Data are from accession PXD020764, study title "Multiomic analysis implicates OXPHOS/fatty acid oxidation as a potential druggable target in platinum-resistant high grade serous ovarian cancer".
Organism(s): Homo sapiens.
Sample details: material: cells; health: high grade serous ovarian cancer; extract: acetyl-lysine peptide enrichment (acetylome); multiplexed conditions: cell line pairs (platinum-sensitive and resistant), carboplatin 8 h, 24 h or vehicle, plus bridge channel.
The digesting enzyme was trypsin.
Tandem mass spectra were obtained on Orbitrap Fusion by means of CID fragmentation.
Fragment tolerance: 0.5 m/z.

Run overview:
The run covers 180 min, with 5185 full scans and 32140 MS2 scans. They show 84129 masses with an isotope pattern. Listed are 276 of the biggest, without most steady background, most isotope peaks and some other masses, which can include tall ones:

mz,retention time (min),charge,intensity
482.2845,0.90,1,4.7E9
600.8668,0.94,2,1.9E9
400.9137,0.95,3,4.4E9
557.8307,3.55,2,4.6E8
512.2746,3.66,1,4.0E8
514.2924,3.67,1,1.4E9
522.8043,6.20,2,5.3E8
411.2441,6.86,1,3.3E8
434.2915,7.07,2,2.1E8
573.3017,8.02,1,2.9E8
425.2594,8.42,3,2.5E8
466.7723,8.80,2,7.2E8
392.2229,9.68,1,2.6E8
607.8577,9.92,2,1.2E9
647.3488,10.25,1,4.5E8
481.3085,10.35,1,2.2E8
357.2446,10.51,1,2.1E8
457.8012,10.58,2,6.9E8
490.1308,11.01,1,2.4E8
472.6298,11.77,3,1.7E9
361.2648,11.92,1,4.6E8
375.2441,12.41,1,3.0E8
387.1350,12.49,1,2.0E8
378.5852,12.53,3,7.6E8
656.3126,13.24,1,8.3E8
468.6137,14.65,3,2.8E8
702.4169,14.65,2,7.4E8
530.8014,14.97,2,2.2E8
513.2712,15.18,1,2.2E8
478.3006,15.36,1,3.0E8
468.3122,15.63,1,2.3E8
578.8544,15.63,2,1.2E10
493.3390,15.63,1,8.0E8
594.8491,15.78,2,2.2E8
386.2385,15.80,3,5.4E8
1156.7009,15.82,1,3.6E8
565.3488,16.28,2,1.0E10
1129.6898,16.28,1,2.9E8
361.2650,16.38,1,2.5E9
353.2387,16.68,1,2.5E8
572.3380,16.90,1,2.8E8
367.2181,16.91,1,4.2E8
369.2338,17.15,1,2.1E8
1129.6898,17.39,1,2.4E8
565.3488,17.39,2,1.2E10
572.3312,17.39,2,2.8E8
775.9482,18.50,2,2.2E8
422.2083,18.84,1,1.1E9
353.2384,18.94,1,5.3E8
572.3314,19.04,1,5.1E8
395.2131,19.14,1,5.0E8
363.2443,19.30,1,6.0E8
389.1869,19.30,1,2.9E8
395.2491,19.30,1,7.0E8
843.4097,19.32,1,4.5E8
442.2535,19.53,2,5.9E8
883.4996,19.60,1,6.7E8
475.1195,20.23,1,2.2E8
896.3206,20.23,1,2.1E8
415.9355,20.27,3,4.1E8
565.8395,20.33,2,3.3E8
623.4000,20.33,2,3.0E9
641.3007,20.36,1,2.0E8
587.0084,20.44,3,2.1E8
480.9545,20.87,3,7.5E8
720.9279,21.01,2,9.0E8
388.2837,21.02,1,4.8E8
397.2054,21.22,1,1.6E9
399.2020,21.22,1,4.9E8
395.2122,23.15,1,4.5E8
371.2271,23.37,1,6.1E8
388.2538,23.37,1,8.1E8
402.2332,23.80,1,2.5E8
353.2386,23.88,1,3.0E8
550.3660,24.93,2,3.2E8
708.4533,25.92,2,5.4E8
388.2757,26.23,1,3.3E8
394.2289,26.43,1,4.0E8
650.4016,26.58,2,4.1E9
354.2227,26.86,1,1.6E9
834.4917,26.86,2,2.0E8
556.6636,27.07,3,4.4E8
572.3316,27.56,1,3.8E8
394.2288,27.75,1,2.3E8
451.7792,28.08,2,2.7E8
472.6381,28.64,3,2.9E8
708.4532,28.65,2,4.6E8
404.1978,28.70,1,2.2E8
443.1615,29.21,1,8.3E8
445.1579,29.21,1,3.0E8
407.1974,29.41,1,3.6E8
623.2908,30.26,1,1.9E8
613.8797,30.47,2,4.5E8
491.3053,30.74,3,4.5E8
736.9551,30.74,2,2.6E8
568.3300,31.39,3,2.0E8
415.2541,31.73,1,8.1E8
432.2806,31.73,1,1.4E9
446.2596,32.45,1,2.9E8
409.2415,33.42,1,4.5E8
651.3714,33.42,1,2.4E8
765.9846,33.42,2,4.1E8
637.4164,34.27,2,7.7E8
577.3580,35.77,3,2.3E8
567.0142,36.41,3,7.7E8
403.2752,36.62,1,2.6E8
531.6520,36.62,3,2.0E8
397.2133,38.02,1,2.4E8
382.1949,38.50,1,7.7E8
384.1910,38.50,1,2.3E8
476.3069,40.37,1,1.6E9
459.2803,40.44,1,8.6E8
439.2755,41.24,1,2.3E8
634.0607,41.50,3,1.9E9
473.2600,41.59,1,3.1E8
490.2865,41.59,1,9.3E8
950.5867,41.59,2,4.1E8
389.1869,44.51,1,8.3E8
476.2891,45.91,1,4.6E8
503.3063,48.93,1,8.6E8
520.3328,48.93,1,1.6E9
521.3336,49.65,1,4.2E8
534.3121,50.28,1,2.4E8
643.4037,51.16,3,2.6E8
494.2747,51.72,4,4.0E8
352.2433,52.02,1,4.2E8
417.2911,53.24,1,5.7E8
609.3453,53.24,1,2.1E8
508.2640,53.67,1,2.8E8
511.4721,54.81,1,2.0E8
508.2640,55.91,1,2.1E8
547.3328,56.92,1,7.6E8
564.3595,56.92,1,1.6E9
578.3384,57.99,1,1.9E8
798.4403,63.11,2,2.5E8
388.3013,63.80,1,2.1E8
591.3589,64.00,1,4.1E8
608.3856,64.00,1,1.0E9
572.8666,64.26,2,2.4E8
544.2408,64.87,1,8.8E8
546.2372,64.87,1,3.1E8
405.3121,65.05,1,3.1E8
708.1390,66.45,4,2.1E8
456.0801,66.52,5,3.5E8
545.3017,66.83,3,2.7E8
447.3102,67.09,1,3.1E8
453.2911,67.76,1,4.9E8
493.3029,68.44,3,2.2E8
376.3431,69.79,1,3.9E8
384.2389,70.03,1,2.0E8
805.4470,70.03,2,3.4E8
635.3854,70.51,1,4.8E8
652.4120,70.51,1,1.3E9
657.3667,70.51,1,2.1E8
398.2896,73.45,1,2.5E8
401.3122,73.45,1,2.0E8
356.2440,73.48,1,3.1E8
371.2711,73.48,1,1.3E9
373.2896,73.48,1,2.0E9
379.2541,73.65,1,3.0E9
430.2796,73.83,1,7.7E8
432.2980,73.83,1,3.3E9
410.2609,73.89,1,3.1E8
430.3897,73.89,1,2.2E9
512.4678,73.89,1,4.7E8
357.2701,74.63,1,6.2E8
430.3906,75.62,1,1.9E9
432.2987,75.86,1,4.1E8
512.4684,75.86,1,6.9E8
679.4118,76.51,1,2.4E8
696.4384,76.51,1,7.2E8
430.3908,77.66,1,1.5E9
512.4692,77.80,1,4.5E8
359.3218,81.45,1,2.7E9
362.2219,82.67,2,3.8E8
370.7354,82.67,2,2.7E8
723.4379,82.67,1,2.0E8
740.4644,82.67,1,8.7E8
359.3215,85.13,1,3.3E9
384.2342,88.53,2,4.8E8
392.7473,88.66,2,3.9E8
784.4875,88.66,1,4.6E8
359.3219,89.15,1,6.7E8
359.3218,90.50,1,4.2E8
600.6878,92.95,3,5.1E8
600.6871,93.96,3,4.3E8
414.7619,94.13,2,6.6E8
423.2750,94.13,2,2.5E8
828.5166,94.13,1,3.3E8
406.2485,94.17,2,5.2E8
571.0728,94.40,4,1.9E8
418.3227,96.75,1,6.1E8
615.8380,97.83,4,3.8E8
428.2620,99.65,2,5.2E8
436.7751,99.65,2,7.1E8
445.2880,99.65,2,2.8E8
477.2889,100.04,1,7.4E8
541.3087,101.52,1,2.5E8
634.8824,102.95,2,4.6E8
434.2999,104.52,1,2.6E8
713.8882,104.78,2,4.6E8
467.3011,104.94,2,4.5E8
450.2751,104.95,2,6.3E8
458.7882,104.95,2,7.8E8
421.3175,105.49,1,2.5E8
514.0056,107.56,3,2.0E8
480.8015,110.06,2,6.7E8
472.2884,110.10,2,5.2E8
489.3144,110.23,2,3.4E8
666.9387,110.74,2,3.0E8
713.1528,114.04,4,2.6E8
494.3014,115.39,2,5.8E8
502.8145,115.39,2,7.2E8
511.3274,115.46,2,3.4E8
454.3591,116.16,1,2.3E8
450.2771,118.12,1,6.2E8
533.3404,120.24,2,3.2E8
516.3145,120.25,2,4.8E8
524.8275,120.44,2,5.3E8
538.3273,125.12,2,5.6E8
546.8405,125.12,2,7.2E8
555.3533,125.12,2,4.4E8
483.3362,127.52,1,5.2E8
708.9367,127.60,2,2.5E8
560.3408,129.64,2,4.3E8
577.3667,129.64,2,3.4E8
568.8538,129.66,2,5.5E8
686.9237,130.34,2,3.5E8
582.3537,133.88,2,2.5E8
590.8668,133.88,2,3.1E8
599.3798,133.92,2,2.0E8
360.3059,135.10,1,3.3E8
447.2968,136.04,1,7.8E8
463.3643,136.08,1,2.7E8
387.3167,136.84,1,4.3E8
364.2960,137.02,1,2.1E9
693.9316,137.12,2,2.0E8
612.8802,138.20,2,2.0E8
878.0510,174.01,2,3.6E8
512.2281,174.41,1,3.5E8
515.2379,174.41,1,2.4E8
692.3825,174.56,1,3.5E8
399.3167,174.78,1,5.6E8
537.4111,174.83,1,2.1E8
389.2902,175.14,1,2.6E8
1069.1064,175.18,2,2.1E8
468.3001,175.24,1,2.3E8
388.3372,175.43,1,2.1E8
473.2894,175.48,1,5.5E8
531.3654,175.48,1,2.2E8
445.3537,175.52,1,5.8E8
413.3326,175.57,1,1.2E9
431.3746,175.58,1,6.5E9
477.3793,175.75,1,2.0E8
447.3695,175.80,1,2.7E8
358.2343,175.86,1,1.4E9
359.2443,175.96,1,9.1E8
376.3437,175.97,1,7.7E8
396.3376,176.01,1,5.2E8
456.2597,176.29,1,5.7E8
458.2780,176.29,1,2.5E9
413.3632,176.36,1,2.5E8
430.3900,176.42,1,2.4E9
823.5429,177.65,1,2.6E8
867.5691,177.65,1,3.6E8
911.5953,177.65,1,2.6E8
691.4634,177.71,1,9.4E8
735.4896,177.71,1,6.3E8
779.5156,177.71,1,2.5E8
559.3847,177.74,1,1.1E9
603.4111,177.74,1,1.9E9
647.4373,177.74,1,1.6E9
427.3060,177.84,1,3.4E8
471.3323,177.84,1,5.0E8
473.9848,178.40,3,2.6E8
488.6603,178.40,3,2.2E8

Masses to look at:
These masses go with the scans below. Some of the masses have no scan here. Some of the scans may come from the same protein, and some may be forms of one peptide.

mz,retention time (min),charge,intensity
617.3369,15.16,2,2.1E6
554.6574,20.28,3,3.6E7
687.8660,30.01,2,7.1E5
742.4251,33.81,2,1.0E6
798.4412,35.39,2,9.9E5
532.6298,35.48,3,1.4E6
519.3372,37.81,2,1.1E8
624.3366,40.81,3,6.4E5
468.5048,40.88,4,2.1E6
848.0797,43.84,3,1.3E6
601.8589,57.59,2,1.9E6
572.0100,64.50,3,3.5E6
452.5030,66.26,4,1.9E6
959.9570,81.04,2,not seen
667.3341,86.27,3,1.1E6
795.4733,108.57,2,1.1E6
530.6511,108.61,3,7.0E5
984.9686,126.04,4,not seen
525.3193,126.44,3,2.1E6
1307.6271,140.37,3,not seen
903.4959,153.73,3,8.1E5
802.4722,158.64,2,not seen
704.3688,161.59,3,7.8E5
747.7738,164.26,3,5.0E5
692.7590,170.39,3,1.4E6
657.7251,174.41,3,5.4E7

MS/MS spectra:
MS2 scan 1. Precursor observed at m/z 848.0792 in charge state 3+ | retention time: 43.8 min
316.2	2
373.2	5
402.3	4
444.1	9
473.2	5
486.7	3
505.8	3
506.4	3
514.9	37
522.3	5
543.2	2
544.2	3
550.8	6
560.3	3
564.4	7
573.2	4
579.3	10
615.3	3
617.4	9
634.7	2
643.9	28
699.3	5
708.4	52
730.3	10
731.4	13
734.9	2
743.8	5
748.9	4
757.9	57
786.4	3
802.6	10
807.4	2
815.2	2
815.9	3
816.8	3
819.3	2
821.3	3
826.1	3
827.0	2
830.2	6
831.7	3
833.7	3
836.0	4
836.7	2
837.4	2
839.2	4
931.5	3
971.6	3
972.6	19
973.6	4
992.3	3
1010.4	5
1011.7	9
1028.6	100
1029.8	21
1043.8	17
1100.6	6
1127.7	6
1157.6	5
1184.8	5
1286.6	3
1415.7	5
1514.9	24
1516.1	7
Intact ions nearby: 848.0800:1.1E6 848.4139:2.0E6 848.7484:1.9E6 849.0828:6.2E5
Candidate: [TMT6plex]-GQEADLEAGGEEVPEANGSAGK[Acetyl]R
Confidence: near certain, 99%
Source protein: Cell growth-regulating nucleolar protein (LYAR, Q9NX58)
Annotation: y10 at 1028.6; b13 2+ at 757.9; b12 2+ at 708.4; y10 2+ at 514.9; b11 2+ at 643.9; b13 at 1514.9; y10 isotope at 1029.8; b7 at 972.6; b8 at 1043.8; y7 at 731.4; y8 at 802.6; b10 2+ at 579.3; b5 at 730.3; y6 at 617.4; y10-NH3 at 1011.7; b13 isotope at 1516.1; y11 2+ at 564.4; b9 at 1100.6; y11 at 1127.7; b12 at 1415.7; b10 at 1157.6; b22 2+ at 1184.8; y3 at 402.3; b7 isotope at 973.6; y9 at 931.5; y5 at 560.3; b4 at 615.3; b11 at 1286.6

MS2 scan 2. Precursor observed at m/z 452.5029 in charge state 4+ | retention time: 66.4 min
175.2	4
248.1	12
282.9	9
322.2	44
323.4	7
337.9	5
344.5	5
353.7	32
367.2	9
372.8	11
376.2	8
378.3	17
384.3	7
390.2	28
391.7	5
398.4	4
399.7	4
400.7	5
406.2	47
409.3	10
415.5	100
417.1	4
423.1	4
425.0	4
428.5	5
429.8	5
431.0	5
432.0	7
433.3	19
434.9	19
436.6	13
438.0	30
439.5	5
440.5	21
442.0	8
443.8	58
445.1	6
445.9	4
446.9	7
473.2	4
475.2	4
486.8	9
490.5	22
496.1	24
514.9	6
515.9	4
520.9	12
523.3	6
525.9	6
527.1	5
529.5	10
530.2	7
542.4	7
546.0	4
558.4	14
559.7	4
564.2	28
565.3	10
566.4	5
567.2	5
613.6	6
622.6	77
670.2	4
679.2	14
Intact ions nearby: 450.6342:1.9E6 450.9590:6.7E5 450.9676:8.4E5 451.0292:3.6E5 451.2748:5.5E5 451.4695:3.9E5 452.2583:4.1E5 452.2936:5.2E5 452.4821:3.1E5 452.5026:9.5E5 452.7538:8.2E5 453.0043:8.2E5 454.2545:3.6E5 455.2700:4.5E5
Candidate: no confident match

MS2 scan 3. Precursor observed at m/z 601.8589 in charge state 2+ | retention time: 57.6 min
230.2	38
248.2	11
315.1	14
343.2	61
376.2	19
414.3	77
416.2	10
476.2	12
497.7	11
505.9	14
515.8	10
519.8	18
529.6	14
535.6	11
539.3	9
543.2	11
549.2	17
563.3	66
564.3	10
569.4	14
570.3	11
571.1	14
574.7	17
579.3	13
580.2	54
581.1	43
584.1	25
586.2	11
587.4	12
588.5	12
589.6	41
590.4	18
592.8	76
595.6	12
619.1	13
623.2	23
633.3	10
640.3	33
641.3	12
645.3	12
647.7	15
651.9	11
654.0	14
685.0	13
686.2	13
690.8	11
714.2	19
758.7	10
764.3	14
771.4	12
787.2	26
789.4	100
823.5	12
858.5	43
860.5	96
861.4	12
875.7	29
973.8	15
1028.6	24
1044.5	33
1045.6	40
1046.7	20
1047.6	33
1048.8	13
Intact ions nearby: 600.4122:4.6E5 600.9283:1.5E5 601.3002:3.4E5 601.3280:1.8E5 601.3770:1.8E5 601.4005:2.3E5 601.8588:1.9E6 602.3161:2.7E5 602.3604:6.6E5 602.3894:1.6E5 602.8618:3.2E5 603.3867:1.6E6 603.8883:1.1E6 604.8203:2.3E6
Candidate: [TMT6plex]-LAPEFAK[Acetyl]R
Confidence: near certain, 99%
Source protein: Peroxiredoxin-6 (PRDX6, P30041)
Annotation: y6 at 789.4; y7 at 860.5; b2 at 414.3; precursor-H2O 2+ at 592.8; y4 at 563.3; b1 at 343.2; b6 at 858.5; b4 at 640.3; b7 at 1028.6; y7 isotope at 861.4; b4 isotope at 641.3; y6-H2O at 771.4; y3 at 416.2; y4 isotope at 564.3

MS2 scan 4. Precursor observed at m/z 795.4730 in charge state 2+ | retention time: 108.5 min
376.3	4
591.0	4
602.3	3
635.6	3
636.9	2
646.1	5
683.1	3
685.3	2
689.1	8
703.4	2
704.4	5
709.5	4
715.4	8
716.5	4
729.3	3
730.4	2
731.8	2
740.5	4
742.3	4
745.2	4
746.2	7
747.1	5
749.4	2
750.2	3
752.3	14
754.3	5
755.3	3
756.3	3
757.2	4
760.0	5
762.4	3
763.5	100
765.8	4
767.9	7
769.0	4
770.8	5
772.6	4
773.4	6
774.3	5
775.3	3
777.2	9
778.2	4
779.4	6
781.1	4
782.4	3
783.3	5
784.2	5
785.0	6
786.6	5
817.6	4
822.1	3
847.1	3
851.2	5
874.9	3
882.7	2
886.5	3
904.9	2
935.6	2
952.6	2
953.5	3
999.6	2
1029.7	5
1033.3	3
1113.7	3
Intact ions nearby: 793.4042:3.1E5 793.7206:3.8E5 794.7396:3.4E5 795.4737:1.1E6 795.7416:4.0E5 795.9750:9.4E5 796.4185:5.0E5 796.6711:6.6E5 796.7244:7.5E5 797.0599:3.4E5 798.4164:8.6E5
Candidate: [TMT6plex]-TIFIISM[Oxidation]YK[TMT6plex]
Confidence: very likely, 90%
Source protein: Interleukin-18 (IL18, Q14116)
Annotation: y4 at 773.4; b4 at 704.4; b5 at 817.6; y1 at 376.3; y4-NH3 at 756.3; y6 at 999.6

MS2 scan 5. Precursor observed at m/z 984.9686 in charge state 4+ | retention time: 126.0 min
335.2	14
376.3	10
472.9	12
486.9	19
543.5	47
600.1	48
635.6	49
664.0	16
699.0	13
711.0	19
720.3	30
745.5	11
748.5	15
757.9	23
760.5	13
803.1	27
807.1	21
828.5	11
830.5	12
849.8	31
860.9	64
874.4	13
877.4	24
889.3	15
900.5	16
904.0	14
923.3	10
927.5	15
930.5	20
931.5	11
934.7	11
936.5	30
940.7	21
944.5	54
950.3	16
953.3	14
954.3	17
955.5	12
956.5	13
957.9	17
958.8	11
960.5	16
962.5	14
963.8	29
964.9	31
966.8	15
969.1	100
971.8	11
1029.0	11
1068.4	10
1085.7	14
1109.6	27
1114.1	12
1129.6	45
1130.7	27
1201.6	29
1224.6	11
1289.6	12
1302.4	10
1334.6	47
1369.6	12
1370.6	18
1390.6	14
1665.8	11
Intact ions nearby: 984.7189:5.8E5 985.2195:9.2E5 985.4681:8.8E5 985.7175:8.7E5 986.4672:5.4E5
Candidate: [TMT6plex]-RPYGVGLLIAGYDDM[Oxidation]GPHIFQTC[Carbamidomethyl]PSANYFDC[Carbamidomethyl]R selected as M+1
Confidence: very likely, 90%
Source protein: Proteasome subunit alpha type-1 (PSMA1, P25786)
Annotation: b24 3+ at 969.1; b14 2+ at 860.9; b10 2+ at 635.6; b9 2+ at 600.1; b8 2+ at 543.5; y9 at 1129.6; b21 3+ at 849.8; b18 3+ at 720.3; b13 2+ at 803.1; y9 isotope at 1130.7; b19 3+ at 757.9; b20 3+ at 807.1; b7 2+ at 486.9; b11 2+ at 664.0; y2 at 335.2; b8 at 1085.7; b16 2+ at 962.5; y11 at 1390.6; y5 at 760.5; y6 at 874.4; y10 at 1289.6; b28 3+ at 1114.1; y23 2+ at 1369.6; y13 at 1665.8; b12 2+ at 745.5

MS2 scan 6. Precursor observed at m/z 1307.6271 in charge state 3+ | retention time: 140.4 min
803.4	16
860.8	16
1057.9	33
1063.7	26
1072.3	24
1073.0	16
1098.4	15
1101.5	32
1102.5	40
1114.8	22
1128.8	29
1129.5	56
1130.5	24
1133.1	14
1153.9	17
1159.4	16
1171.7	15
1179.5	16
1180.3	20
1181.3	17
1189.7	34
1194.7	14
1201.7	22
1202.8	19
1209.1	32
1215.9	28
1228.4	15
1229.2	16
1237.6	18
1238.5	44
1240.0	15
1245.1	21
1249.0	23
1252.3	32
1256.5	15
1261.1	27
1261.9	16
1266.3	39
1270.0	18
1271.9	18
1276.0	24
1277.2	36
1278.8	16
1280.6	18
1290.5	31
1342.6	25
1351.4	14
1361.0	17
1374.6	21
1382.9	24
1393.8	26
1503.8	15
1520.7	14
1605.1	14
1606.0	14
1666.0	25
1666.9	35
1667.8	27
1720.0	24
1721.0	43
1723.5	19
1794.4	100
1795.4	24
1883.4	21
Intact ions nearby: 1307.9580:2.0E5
Candidate: [TMT6plex]-GENLYYEIGASEGSPYSGPTRSWSPFRSMPPDR selected as M+1
Confidence: long shot, 25%
Other possibilities: [TMT6plex]-RPYGVGLLIAGYDDMGPHIFQTC[Carbamidomethyl]PSANYFDC[Carbamidomethyl]R selected as M+1 [long shot, 15%]
Annotation for the first candidate: y9 at 1102.5; y10 at 1189.7; b19 2+ at 1101.5; y14 at 1720.0; y10-H2O at 1171.7; b8-NH3 at 1194.7

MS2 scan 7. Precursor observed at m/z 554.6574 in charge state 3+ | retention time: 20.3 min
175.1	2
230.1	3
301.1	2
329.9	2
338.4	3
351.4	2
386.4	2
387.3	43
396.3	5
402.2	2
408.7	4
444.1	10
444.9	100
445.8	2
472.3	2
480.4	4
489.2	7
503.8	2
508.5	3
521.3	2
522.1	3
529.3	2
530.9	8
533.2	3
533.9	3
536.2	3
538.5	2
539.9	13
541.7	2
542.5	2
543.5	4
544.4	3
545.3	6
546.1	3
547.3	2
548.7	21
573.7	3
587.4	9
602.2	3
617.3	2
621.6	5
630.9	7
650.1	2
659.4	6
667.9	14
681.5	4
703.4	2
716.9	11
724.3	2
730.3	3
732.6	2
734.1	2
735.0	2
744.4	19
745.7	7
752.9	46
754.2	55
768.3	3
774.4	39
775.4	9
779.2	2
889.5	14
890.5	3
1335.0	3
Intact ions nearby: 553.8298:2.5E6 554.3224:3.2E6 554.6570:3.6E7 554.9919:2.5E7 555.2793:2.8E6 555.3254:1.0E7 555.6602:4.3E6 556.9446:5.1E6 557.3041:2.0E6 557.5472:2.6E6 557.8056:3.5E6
Candidate: [TMT6plex]-AK[TMT6plex]DDATLSGK[Acetyl]R
Confidence: near certain, 99%
Source protein: 28 kDa heat- and acid-stable phosphoprotein (PDAP1, Q13442)
Annotation: b4 2+ at 444.9; b3 2+ at 387.3; y7 at 774.4; precursor-H2O 3+ at 548.7; b10 2+ at 744.4; y8 at 889.5; y7 isotope at 775.4; b7 2+ at 587.4; b6 2+ at 530.9; y4 at 489.2; b8 2+ at 630.9; b9 2+ at 659.4; y10 2+ at 681.5; b5 2+ at 480.4; y5 at 602.2; y8 isotope at 890.5; y6 at 703.4; y3 at 402.2; y1 at 175.1; b1 at 301.1

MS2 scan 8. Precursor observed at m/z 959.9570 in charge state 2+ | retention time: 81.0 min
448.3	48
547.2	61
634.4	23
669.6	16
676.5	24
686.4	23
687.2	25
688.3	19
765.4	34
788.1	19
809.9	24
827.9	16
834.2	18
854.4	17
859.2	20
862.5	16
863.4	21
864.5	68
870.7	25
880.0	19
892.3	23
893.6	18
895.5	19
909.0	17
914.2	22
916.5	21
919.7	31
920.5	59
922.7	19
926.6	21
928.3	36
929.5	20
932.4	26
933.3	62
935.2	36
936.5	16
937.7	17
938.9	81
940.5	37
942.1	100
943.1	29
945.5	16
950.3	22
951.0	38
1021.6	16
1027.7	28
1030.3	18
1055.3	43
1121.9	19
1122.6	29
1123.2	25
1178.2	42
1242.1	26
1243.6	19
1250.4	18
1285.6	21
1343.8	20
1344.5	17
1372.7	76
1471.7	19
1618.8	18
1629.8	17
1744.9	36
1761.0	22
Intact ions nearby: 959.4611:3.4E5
Candidate: [TMT6plex]-AFVSMVYSEEGAEDR
Confidence: near certain, 99%
Source protein: Structural maintenance of chromosomes protein 1A (SMC1A, Q14683)
Annotation: b10 or y12 at 1372.7; b6 at 864.5; y5 at 547.2; b2 at 448.3; y9 at 1055.3; precursor-H2O 2+ at 951.0; b14 at 1744.9; b5 at 765.4; y14 2+ at 809.9; y8 at 892.3; b4 at 634.4; y11 at 1285.6; y13 at 1471.7; b9 at 1243.6; y14 at 1618.8; b13 at 1629.8

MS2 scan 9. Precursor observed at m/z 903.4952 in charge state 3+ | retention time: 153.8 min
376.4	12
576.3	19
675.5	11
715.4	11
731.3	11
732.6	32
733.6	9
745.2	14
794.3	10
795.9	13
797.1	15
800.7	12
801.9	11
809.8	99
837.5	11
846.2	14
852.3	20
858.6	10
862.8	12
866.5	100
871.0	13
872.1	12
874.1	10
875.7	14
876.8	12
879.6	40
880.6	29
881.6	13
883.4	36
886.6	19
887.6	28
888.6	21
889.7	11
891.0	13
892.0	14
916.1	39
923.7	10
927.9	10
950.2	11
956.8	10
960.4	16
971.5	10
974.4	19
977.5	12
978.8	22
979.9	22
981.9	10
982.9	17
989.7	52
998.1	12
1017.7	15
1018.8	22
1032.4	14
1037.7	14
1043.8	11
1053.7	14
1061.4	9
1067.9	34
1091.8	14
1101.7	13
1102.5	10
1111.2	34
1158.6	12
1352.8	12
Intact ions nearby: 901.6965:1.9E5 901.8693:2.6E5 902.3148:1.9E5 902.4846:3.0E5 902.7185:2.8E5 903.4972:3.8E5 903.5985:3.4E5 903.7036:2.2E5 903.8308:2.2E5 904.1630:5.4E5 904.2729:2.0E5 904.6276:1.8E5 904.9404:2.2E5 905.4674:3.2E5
Candidate: [TMT6plex]-LGLSDMNLYDHELVFGVSLK[TMT6plex]
Confidence: near certain, 99%
Source protein: Bleomycin hydrolase (BLMH, Q13867)
Annotation: b12 2+ at 809.8; y6 at 879.6; y5 at 732.6; y6 isotope at 880.6; y3 at 576.3; b7 at 960.4; b16 2+ at 1017.7; b11 2+ at 745.2; y8 at 1091.8; b18-H2O 2+ at 1101.7; y1 at 376.4; b5 at 715.4; y4 at 675.5; y5 isotope at 733.6

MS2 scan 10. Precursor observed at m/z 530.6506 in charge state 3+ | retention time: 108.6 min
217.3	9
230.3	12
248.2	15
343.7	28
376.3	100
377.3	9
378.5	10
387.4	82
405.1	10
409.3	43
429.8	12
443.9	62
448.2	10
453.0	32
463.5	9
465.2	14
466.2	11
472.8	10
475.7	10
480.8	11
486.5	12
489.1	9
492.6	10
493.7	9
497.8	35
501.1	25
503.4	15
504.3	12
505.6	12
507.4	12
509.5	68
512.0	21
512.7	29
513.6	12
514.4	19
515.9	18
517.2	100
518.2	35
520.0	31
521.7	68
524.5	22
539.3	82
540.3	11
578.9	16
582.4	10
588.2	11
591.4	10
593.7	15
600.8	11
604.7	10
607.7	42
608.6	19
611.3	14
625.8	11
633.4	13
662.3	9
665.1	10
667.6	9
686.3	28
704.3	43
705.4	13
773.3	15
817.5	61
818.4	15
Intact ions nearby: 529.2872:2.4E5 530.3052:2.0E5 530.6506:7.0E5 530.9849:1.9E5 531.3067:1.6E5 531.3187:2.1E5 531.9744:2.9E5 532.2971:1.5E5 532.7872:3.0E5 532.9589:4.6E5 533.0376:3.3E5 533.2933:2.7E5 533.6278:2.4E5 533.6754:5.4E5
Same neutral mass as scan 4, in a different charge state and at about the same time. Shared peaks include scan 4's b4, b5, y1 and y4.
Candidate: [TMT6plex]-TIFIISM[Oxidation]YK[TMT6plex]
Confidence: near certain, 99%
Source protein: Interleukin-18 (IL18, Q14116)
Annotation: b7-H2O 2+ at 517.2; y1 at 376.3; y4 2+ at 387.4; y2 at 539.3; y5 2+ at 443.9; b5 at 817.5; b4 at 704.3; b5 2+ at 409.3; b8 2+ at 607.7; b6 2+ at 453.0; y3 at 686.3; b4-H2O 2+ or y3 2+ at 343.7; y4 at 773.3; b5 isotope at 818.4; b4 isotope at 705.4; y2 isotope at 540.3; b3 at 591.4; y1 isotope at 377.3

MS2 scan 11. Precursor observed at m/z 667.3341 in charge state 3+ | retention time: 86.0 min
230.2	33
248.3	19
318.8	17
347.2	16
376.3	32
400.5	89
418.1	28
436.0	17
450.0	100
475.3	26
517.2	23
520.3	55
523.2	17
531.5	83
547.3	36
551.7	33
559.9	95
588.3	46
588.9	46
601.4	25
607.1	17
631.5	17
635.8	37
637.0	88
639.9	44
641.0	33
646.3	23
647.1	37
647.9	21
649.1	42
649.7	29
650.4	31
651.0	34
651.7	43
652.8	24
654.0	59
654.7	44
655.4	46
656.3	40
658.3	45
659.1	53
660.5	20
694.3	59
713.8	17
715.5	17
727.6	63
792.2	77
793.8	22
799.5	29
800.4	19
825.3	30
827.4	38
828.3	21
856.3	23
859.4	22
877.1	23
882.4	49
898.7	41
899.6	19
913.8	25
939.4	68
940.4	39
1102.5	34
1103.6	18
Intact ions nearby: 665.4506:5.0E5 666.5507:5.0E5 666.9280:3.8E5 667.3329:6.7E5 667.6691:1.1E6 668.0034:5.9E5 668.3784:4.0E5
Candidate: [TMT6plex]-HGVLYVYGGMFEAGDR
Confidence: near certain, 99%
Source protein: Kelch domain-containing protein 4 (KLHDC4, Q8TBB5)
Annotation: b6 2+ at 450.0; b8 2+ at 559.9; b5 2+ at 400.5; b7 2+ at 531.5; b12 2+ at 792.2; y9 at 939.4; b11 2+ at 727.6; b10 2+ at 654.0; y6 at 694.3; y8 at 882.4; b9 2+ at 588.3; b6 at 898.7; y9 isotope at 940.4; b13 2+ at 827.4; y5 at 547.3; y10 at 1102.5; y10 2+ at 551.7; y7 at 825.3; b5 at 799.5; y4 at 418.1; b15 2+ at 913.8; y11 2+ at 601.4; b14 2+ at 856.3; b6 isotope at 899.6; b5 isotope at 800.4; y10 isotope at 1103.6; b4 2+ at 318.8; b3 at 523.2; y3 at 347.2

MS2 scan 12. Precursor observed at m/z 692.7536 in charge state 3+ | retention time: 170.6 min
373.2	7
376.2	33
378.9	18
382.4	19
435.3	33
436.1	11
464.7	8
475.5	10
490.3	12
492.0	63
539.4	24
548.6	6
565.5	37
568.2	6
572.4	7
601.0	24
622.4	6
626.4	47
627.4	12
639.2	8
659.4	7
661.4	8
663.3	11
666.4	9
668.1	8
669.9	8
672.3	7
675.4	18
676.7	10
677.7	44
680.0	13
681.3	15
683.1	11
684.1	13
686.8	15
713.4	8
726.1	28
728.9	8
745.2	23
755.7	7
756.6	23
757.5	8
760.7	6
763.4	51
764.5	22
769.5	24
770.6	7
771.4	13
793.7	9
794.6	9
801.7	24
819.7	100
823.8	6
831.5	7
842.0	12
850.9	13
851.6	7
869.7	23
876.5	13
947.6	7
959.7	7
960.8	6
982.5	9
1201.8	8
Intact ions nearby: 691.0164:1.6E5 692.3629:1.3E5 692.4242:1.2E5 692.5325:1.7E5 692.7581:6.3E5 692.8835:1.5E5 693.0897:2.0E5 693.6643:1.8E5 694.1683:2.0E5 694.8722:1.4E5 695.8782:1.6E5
Candidate: [TMT6plex]-TVAALALLFAIHSYK[TMT6plex]
Confidence: very likely, 90%
Source protein: Structural maintenance of chromosomes protein 1A (SMC1A, Q14683)
Annotation: b8 2+ at 492.0; y4 at 763.4; y3 at 626.4; b9 2+ at 565.5; b7 2+ at 435.3; y1 at 376.2; b12 2+ at 726.1; b13 2+ at 769.5; y2 at 539.4; b10 2+ at 601.0; b7 at 869.7; b6 at 756.6; y4 isotope at 764.5; y4 2+ at 382.4; b14 2+ at 850.9; y5 at 876.5; y3 isotope at 627.4; b14-H2O 2+ at 842.0; b8 at 982.5; b6 isotope at 757.5; y6 at 947.6; b4 at 572.4

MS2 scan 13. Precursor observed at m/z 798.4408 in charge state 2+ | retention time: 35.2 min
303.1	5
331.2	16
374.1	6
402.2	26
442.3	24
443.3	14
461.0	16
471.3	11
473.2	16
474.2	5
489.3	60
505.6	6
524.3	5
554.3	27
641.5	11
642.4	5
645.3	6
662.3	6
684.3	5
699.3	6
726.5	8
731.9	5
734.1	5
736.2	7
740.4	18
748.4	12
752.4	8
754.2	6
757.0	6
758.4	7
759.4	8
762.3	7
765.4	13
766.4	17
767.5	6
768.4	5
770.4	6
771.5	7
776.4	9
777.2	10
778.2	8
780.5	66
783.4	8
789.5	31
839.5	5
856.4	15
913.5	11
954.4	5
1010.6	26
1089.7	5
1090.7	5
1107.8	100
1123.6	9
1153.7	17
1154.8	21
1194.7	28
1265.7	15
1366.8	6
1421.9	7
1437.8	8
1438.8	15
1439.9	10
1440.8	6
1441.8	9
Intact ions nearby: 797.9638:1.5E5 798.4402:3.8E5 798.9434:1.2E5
Candidate: [TMT6plex]-TASPPGPPPYGK[Acetyl]R
Confidence: near certain, 99%
Source protein: Atrophin-1 (ATN1, P54259)
Annotation: y10 at 1107.8; b3 at 489.3; precursor-H2O 2+ at 789.5; y11 or b10 at 1194.7; y10 2+ at 554.3; y3 or b2 at 402.2; y9 at 1010.6; b6 at 740.4; b1 at 331.2; y12 at 1265.7; y7 at 856.4; b3-H2O at 471.3; y8 at 913.5; y6 at 759.4; b12 at 1421.9; y5-NH3 at 645.3; y5 at 662.3; a1 at 303.1; y10-H2O at 1089.7; y7-NH3 at 839.5

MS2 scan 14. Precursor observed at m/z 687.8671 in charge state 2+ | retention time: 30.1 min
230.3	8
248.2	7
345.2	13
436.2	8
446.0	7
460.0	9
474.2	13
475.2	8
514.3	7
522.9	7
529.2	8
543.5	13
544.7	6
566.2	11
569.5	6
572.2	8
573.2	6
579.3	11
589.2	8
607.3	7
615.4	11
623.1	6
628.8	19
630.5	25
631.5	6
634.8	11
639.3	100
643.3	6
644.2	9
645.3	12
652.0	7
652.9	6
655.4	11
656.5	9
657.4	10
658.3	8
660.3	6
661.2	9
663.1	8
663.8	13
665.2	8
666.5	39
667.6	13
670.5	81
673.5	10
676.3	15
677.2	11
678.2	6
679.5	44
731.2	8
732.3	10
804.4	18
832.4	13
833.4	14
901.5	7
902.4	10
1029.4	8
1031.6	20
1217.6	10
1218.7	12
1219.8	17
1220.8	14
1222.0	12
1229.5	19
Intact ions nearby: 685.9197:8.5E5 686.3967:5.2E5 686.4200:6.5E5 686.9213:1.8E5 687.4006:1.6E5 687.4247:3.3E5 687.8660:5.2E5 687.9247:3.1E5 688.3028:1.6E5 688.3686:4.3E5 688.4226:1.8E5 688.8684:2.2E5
Candidate: [TMT6plex]-DEK[Acetyl]GMPVTAR
Confidence: very likely, 90%
Source protein: Peroxiredoxin-6 (PRDX6, P30041)
Annotation: b2 at 474.2; b1 at 345.2; y5 at 543.5; b5 at 832.4; y6-NH3 at 657.4; b3 at 644.2; y7 at 731.2

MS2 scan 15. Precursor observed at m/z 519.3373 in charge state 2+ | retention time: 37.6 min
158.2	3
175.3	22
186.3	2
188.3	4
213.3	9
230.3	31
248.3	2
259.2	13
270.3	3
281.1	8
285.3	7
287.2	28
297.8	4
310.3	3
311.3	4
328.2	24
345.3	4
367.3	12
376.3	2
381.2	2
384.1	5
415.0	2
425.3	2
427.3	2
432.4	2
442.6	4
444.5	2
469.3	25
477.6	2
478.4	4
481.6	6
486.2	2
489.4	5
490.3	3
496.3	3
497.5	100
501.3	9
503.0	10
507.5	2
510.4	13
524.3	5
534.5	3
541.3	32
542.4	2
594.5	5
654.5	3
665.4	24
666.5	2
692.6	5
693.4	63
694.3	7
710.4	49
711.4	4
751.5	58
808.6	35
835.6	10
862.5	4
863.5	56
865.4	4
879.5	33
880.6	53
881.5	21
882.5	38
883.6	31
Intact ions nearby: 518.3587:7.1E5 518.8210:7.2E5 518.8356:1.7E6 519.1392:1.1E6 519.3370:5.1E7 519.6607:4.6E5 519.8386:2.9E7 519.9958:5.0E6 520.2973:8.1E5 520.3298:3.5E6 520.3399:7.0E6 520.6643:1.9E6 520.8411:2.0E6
Candidate: [TMT6plex]-GPLPVK[Acetyl]R
Confidence: near certain, 99%
Source protein: RNA-binding motif protein, X chromosome (RBMX, P38159) (or a close relative)
Annotation: b3 at 497.5; b5 at 693.4; y6 at 751.5; b6 at 863.5; y4 at 541.3; b1 at 287.2; a3 at 469.3; y1 at 175.3; precursor-H2O 2+ at 510.4; a1 at 259.2; a6 at 835.6; b5 isotope at 694.3; y4-NH3 at 524.3; b2 at 384.1; b4 at 594.5; y2 at 345.3; y1-NH3 at 158.2; y5 at 654.5; y3-NH3 at 427.3; y6 2+ at 376.3; y4 isotope at 542.4

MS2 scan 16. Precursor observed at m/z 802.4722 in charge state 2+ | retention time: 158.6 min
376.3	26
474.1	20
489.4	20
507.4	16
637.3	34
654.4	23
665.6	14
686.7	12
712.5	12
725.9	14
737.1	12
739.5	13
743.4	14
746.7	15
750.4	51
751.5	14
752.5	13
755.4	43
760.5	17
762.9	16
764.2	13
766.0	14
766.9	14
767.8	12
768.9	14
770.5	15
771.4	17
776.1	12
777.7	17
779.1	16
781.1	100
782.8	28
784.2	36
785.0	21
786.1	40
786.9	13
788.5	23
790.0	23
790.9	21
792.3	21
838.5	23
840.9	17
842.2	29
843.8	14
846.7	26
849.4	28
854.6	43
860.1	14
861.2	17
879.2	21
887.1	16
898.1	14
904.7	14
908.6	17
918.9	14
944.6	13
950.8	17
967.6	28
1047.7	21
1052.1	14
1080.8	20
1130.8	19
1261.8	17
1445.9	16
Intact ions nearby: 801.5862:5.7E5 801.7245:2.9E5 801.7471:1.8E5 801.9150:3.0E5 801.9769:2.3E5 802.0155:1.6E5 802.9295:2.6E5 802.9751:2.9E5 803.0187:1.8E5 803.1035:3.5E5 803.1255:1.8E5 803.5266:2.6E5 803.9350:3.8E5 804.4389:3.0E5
Candidate: [TMT6plex]-LMYIVTFMK[TMT6plex]
Confidence: near certain, 99%
Source protein: Retinol dehydrogenase 10 (RDH10, Q8IZV5)
Annotation: b4 at 750.4; y4 at 755.4; y5 at 854.6; b3 at 637.3; b5 at 849.4; y6 at 967.6; y1 at 376.3; y3 at 654.4; y2 at 507.4; b4 isotope at 751.5

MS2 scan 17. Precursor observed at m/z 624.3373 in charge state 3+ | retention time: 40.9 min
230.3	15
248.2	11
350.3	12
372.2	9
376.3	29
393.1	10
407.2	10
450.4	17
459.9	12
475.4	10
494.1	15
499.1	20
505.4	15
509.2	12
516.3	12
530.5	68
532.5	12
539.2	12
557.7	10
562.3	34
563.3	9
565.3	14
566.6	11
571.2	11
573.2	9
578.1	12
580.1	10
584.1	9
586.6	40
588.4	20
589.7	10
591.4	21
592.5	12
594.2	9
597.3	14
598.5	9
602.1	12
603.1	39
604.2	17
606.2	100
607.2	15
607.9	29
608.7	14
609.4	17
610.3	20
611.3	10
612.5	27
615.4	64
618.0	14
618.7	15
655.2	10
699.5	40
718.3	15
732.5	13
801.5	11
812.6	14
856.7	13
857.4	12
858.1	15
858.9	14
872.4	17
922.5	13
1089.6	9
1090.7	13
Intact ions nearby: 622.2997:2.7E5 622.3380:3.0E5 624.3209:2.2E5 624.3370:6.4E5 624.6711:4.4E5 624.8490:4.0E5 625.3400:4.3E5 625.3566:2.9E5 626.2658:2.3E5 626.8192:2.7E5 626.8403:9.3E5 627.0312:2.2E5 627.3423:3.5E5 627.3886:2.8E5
Candidate: [TMT6plex]-GPNGYGFHLHGEK[TMT6plex]
Confidence: near certain, 99%
Source protein: Na(+)/H(+) exchange regulatory cofactor NHE-RF1 (NHERF1, O14745)
Annotation: b8 2+ at 530.5; b9 2+ at 586.6; y4 at 699.5; y3 at 562.3; y1 at 376.3; b5 at 718.3; y2 at 505.4; y5 at 812.6; b7 at 922.5; y4 2+ at 350.3; y6 2+ at 475.4; y3 isotope at 563.3

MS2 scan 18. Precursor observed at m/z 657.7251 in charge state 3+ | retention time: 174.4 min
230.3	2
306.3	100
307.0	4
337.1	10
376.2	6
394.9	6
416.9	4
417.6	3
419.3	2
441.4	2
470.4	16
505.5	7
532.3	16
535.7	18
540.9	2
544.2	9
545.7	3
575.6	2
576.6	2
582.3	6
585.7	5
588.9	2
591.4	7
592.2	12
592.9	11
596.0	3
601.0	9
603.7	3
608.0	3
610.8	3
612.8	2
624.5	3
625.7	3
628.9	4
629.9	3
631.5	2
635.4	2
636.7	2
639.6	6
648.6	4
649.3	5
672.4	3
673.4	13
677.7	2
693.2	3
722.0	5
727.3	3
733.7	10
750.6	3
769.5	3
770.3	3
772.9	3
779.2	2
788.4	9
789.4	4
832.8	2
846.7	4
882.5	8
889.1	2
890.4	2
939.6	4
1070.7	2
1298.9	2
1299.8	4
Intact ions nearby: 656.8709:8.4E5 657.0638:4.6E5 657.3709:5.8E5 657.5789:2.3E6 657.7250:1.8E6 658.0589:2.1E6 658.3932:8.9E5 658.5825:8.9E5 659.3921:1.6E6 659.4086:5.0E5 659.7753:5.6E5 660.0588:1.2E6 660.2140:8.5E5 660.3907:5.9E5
Candidate: [TMT6plex]-ELAILLGMLDPAEK[TMT6plex]
Confidence: near certain, 99%
Source protein: Peroxiredoxin-6 (PRDX6, P30041)
Annotation: b8 2+ at 535.7; b7 2+ at 470.4; y4 at 673.4; b9 2+ at 592.2; y4 2+ at 337.1; b12 2+ at 733.7; y5 at 788.4; b6 at 882.5; y1 at 376.2; b7 at 939.6; y12 2+ at 750.6; y5-H2O at 770.3; b5 at 769.5; b8 at 1070.7

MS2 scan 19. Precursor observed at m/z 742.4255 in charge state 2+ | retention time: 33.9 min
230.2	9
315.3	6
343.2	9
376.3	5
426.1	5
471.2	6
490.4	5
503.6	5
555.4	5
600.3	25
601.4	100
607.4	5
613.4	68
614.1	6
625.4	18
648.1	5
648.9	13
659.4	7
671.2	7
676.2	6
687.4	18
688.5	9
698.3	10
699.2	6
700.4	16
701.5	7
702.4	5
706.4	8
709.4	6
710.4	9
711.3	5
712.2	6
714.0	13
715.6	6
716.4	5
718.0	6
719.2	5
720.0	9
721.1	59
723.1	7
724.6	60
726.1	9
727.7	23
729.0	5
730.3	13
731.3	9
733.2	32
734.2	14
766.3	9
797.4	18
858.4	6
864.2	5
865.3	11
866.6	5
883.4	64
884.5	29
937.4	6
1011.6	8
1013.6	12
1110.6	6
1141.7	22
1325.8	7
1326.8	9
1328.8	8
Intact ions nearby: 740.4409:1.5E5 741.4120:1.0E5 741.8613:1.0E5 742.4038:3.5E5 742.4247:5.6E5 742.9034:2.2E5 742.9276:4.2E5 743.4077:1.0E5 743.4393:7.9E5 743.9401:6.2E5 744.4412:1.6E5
Candidate: [TMT6plex]-IQESPGK[Acetyl]VAAGR
Confidence: near certain, 99%
Source protein: DNA replication licensing factor MCM2 (MCM2, P49736)
Annotation: precursor-H2O 2+ at 733.2; y9 at 884.5; b3 at 600.3; y11 at 1141.7; y8 at 797.4; y6-H2O at 625.4; b4 at 687.4; y7 at 700.4; y10 at 1013.6; b1 at 343.2; b4 isotope at 688.5; b7 at 1011.6; a4 at 659.4; y7 isotope at 701.5; b2 at 471.2; a1 at 315.3; b8 at 1110.6; y9-H2O at 866.6

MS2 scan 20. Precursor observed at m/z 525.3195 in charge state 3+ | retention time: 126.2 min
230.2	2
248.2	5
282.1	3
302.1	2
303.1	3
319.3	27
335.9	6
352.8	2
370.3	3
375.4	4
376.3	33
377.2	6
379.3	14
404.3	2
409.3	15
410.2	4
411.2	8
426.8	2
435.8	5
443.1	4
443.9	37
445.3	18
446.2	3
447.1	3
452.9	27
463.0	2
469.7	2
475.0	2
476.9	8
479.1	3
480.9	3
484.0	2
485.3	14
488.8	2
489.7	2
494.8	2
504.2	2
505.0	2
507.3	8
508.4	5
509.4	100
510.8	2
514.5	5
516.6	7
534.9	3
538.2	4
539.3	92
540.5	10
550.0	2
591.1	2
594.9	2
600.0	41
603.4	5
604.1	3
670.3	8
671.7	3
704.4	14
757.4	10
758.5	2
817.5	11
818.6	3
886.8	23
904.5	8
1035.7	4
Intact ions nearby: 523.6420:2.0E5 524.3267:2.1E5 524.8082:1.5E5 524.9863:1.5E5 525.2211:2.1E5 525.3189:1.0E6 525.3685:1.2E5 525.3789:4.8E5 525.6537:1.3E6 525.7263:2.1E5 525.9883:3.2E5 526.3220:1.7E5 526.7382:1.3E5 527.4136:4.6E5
Against scan 10, this peptide measures about 15.99 Da lighter. The peaks in common include scan 10's b4, b5, b5 2+, b6 2+, y1 and y2. Moved by the same mass, divided by the ion's charge: scan 10's b8 2+ to 600.0, y3 to 670.3, y4 to 757.4, y4 2+ to 379.3, y5 2+ to 435.8.
Candidate: [TMT6plex]-TIFIISMYK[TMT6plex]
Confidence: near certain, 99%
Source protein: Interleukin-18 (IL18, Q14116)
Annotation: b7-H2O 2+ at 509.4; y2 at 539.3; b8 2+ at 600.0; b6-H2O 2+ at 443.9; y1 at 376.3; b6 2+ at 452.9; b5 2+ at 409.3; b4 at 704.4; y4 2+ at 379.3; b5 at 817.5; y2 isotope at 540.5; y4 at 757.4; y3 at 670.3; b6 at 904.5; y1 isotope at 377.2; y5 2+ at 435.8; b7 at 1035.7; a1 at 303.1; b5 isotope at 818.6; b4 2+ at 352.8; y4 isotope at 758.5

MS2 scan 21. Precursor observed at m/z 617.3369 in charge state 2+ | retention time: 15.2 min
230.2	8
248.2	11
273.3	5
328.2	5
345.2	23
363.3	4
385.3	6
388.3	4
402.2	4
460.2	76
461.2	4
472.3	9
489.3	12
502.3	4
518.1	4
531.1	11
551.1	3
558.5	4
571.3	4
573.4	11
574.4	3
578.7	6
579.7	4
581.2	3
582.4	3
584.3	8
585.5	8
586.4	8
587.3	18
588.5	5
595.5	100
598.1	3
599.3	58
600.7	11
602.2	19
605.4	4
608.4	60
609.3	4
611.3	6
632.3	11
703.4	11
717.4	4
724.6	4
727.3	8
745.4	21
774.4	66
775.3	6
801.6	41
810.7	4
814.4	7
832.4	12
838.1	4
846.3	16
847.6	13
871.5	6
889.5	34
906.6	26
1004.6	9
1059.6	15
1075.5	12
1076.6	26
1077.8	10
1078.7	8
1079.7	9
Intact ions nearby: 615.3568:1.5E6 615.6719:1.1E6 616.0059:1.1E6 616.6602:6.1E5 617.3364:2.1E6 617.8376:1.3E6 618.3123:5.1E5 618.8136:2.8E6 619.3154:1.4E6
Compared with scan 7, this peptide measures about 428.29 Da lighter. Shared peaks include scan 7's y3, y4, y5, y6, y7 and y8.
Candidate: [TMT6plex]-DDATLSGK[Acetyl]R
Confidence: near certain, 99%
Source protein: 28 kDa heat- and acid-stable phosphoprotein (PDAP1, Q13442)
Annotation: b2 at 460.2; y7 at 774.4; precursor-H2O 2+ at 608.4; y8 at 889.5; y2 or b1 at 345.2; b5 at 745.4; y5 at 602.2; b8 at 1059.6; b6 at 832.4; y4 at 489.3; b3 at 531.1; b4 at 632.3; y6 at 703.4; y4-NH3 at 472.3; b5-H2O at 727.3; y5-H2O at 584.3; b6-H2O at 814.4; y7 isotope at 775.3; y3-NH3 at 385.3; y2-NH3 at 328.2; y3 at 402.2; a5 at 717.4; b2 isotope at 461.2

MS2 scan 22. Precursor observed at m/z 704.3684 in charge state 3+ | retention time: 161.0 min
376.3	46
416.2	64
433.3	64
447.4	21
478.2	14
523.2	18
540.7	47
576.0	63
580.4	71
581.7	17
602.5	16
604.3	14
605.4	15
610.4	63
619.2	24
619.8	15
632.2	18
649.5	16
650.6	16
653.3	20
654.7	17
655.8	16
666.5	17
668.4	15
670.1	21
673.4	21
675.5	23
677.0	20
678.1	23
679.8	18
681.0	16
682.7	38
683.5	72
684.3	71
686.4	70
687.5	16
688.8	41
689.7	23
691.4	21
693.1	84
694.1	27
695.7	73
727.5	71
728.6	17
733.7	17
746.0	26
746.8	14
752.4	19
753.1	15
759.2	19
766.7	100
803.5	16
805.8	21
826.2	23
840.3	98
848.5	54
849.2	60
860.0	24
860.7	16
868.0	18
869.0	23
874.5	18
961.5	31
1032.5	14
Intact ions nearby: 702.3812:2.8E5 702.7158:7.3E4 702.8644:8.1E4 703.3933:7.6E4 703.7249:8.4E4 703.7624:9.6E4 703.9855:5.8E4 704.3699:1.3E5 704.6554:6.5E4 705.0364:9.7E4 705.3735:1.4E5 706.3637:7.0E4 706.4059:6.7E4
Candidate: [TMT6plex]-ADPGHWWASFFFGK[TMT6plex]
Confidence: near certain, 99%
Source protein: Pancreatic progenitor cell differentiation and proliferation factor (PPDPF, Q9H3Y8)
Annotation: b11 2+ at 766.7; b12 2+ at 840.3; b10 2+ at 693.1; y3 at 580.4; y4 at 727.5; b2 at 416.2; y2 at 433.3; b8 2+ at 576.0; y12 2+ at 848.5; b7 2+ at 540.7; y1 at 376.3; y6 at 961.5; b6 2+ at 447.4; y5 at 874.5; y4 isotope at 728.6; y7 at 1032.5

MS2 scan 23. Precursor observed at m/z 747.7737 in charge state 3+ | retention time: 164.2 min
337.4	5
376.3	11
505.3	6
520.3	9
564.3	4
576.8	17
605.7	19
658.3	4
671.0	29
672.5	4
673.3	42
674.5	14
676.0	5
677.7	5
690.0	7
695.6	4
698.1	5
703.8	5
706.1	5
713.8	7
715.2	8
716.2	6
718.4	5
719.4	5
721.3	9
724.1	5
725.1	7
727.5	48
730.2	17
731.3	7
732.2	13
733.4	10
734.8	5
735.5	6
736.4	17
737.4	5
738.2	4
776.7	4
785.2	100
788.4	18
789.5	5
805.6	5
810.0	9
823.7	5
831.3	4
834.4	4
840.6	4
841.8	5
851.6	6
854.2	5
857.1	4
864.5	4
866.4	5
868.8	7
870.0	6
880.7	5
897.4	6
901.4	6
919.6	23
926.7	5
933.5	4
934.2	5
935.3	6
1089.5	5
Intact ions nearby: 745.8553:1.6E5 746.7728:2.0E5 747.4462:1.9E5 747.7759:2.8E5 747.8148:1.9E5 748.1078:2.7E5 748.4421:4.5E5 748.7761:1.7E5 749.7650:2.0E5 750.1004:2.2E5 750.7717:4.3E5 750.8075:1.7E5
Against scan 18, this peptide measures about 270.15 Da heavier. The peaks in common include scan 18's y1, y4 and y5. Shifted by that mass, divided by the ion's charge: that scan's b7 2+ to 605.7 (b9 2+ here), b8 2+ to 671.0 (b10 2+ here), b9 2+ to 727.5 (b11 2+ here).
Candidate: [TMT6plex]-NRELAILLGMLDPAEK[TMT6plex]
Confidence: near certain, 99%
Source protein: Peroxiredoxin-6 (PRDX6, P30041)
Annotation: b12 2+ at 785.2; b11 2+ at 727.5; y4 at 673.3; b10 2+ at 671.0; b9 2+ at 605.7; y5 at 788.4; b8 2+ at 576.8; y4 isotope at 674.5; y1 at 376.3; b7 2+ at 520.3; y2 at 505.3; y5 isotope at 789.5; y8 at 1089.5; b6 at 926.7; b15 2+ at 933.5

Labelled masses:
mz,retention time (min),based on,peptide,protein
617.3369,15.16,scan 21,[TMT6plex]-DDATLSGK[Acetyl]R,PDAP1
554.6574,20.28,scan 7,[TMT6plex]-AK[TMT6plex]DDATLSGK[Acetyl]R,PDAP1
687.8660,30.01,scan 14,[TMT6plex]-DEK[Acetyl]GMPVTAR,PRDX6
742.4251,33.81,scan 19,[TMT6plex]-IQESPGK[Acetyl]VAAGR,MCM2
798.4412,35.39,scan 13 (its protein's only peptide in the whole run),[TMT6plex]-TASPPGPPPYGK[Acetyl]R,ATN1 (rests on one peptide)
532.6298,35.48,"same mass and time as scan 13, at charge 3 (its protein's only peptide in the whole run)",[TMT6plex]-TASPPGPPPYGK[Acetyl]R,ATN1 (rests on one peptide)
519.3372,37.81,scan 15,[TMT6plex]-GPLPVK[Acetyl]R,RBMX (or a close relative)
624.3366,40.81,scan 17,[TMT6plex]-GPNGYGFHLHGEK[TMT6plex],NHERF1
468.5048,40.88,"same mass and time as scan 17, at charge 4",[TMT6plex]-GPNGYGFHLHGEK[TMT6plex],NHERF1
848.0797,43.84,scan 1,[TMT6plex]-GQEADLEAGGEEVPEANGSAGK[Acetyl]R,LYAR
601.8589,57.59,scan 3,[TMT6plex]-LAPEFAK[Acetyl]R,PRDX6
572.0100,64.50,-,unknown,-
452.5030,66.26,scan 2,unknown,-
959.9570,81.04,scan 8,[TMT6plex]-AFVSMVYSEEGAEDR,SMC1A
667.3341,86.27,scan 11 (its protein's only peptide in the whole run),[TMT6plex]-HGVLYVYGGMFEAGDR,KLHDC4 (rests on one peptide)
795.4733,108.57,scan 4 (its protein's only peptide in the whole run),[TMT6plex]-TIFIISM[Oxidation]YK[TMT6plex],IL18 (rests on one peptide)
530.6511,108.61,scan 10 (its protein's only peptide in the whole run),[TMT6plex]-TIFIISM[Oxidation]YK[TMT6plex],IL18 (rests on one peptide)
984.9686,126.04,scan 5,[TMT6plex]-RPYGVGLLIAGYDDM[Oxidation]GPHIFQTC[Carbamidomethyl]PSANYFDC[Carbamidomethyl]R selected as M+1,PSMA1
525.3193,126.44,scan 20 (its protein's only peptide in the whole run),[TMT6plex]-TIFIISMYK[TMT6plex],IL18 (rests on one peptide)
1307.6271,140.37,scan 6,[TMT6plex]-GENLYYEIGASEGSPYSGPTRSWSPFRSMPPDR selected as M+1 (only a guess),-
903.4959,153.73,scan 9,[TMT6plex]-LGLSDMNLYDHELVFGVSLK[TMT6plex],BLMH
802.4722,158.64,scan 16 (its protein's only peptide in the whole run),[TMT6plex]-LMYIVTFMK[TMT6plex],RDH10 (rests on one peptide)
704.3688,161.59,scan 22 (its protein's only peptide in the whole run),[TMT6plex]-ADPGHWWASFFFGK[TMT6plex],PPDPF (rests on one peptide)
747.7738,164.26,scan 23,[TMT6plex]-NRELAILLGMLDPAEK[TMT6plex],PRDX6
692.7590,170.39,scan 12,[TMT6plex]-TVAALALLFAIHSYK[TMT6plex],SMC1A
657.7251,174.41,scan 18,[TMT6plex]-ELAILLGMLDPAEK[TMT6plex],PRDX6

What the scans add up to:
- Scans 3, 14, 18 and 23: 4 peptides of Peroxiredoxin-6 (PRDX6, P30041). These scans cover residues 57-64 and 107-132 of its 224 residues.
- Scans 7 and 21: 2 peptides of 28 kDa heat- and acid-stable phosphoprotein (PDAP1, Q13442). These scans cover residues 163-173 of its 181 residues.
- Scans 8 and 12: 2 peptides of Structural maintenance of chromosomes protein 1A (SMC1A, Q14683). These scans cover residues 78-92 and 1134-1148 of its 1233 residues.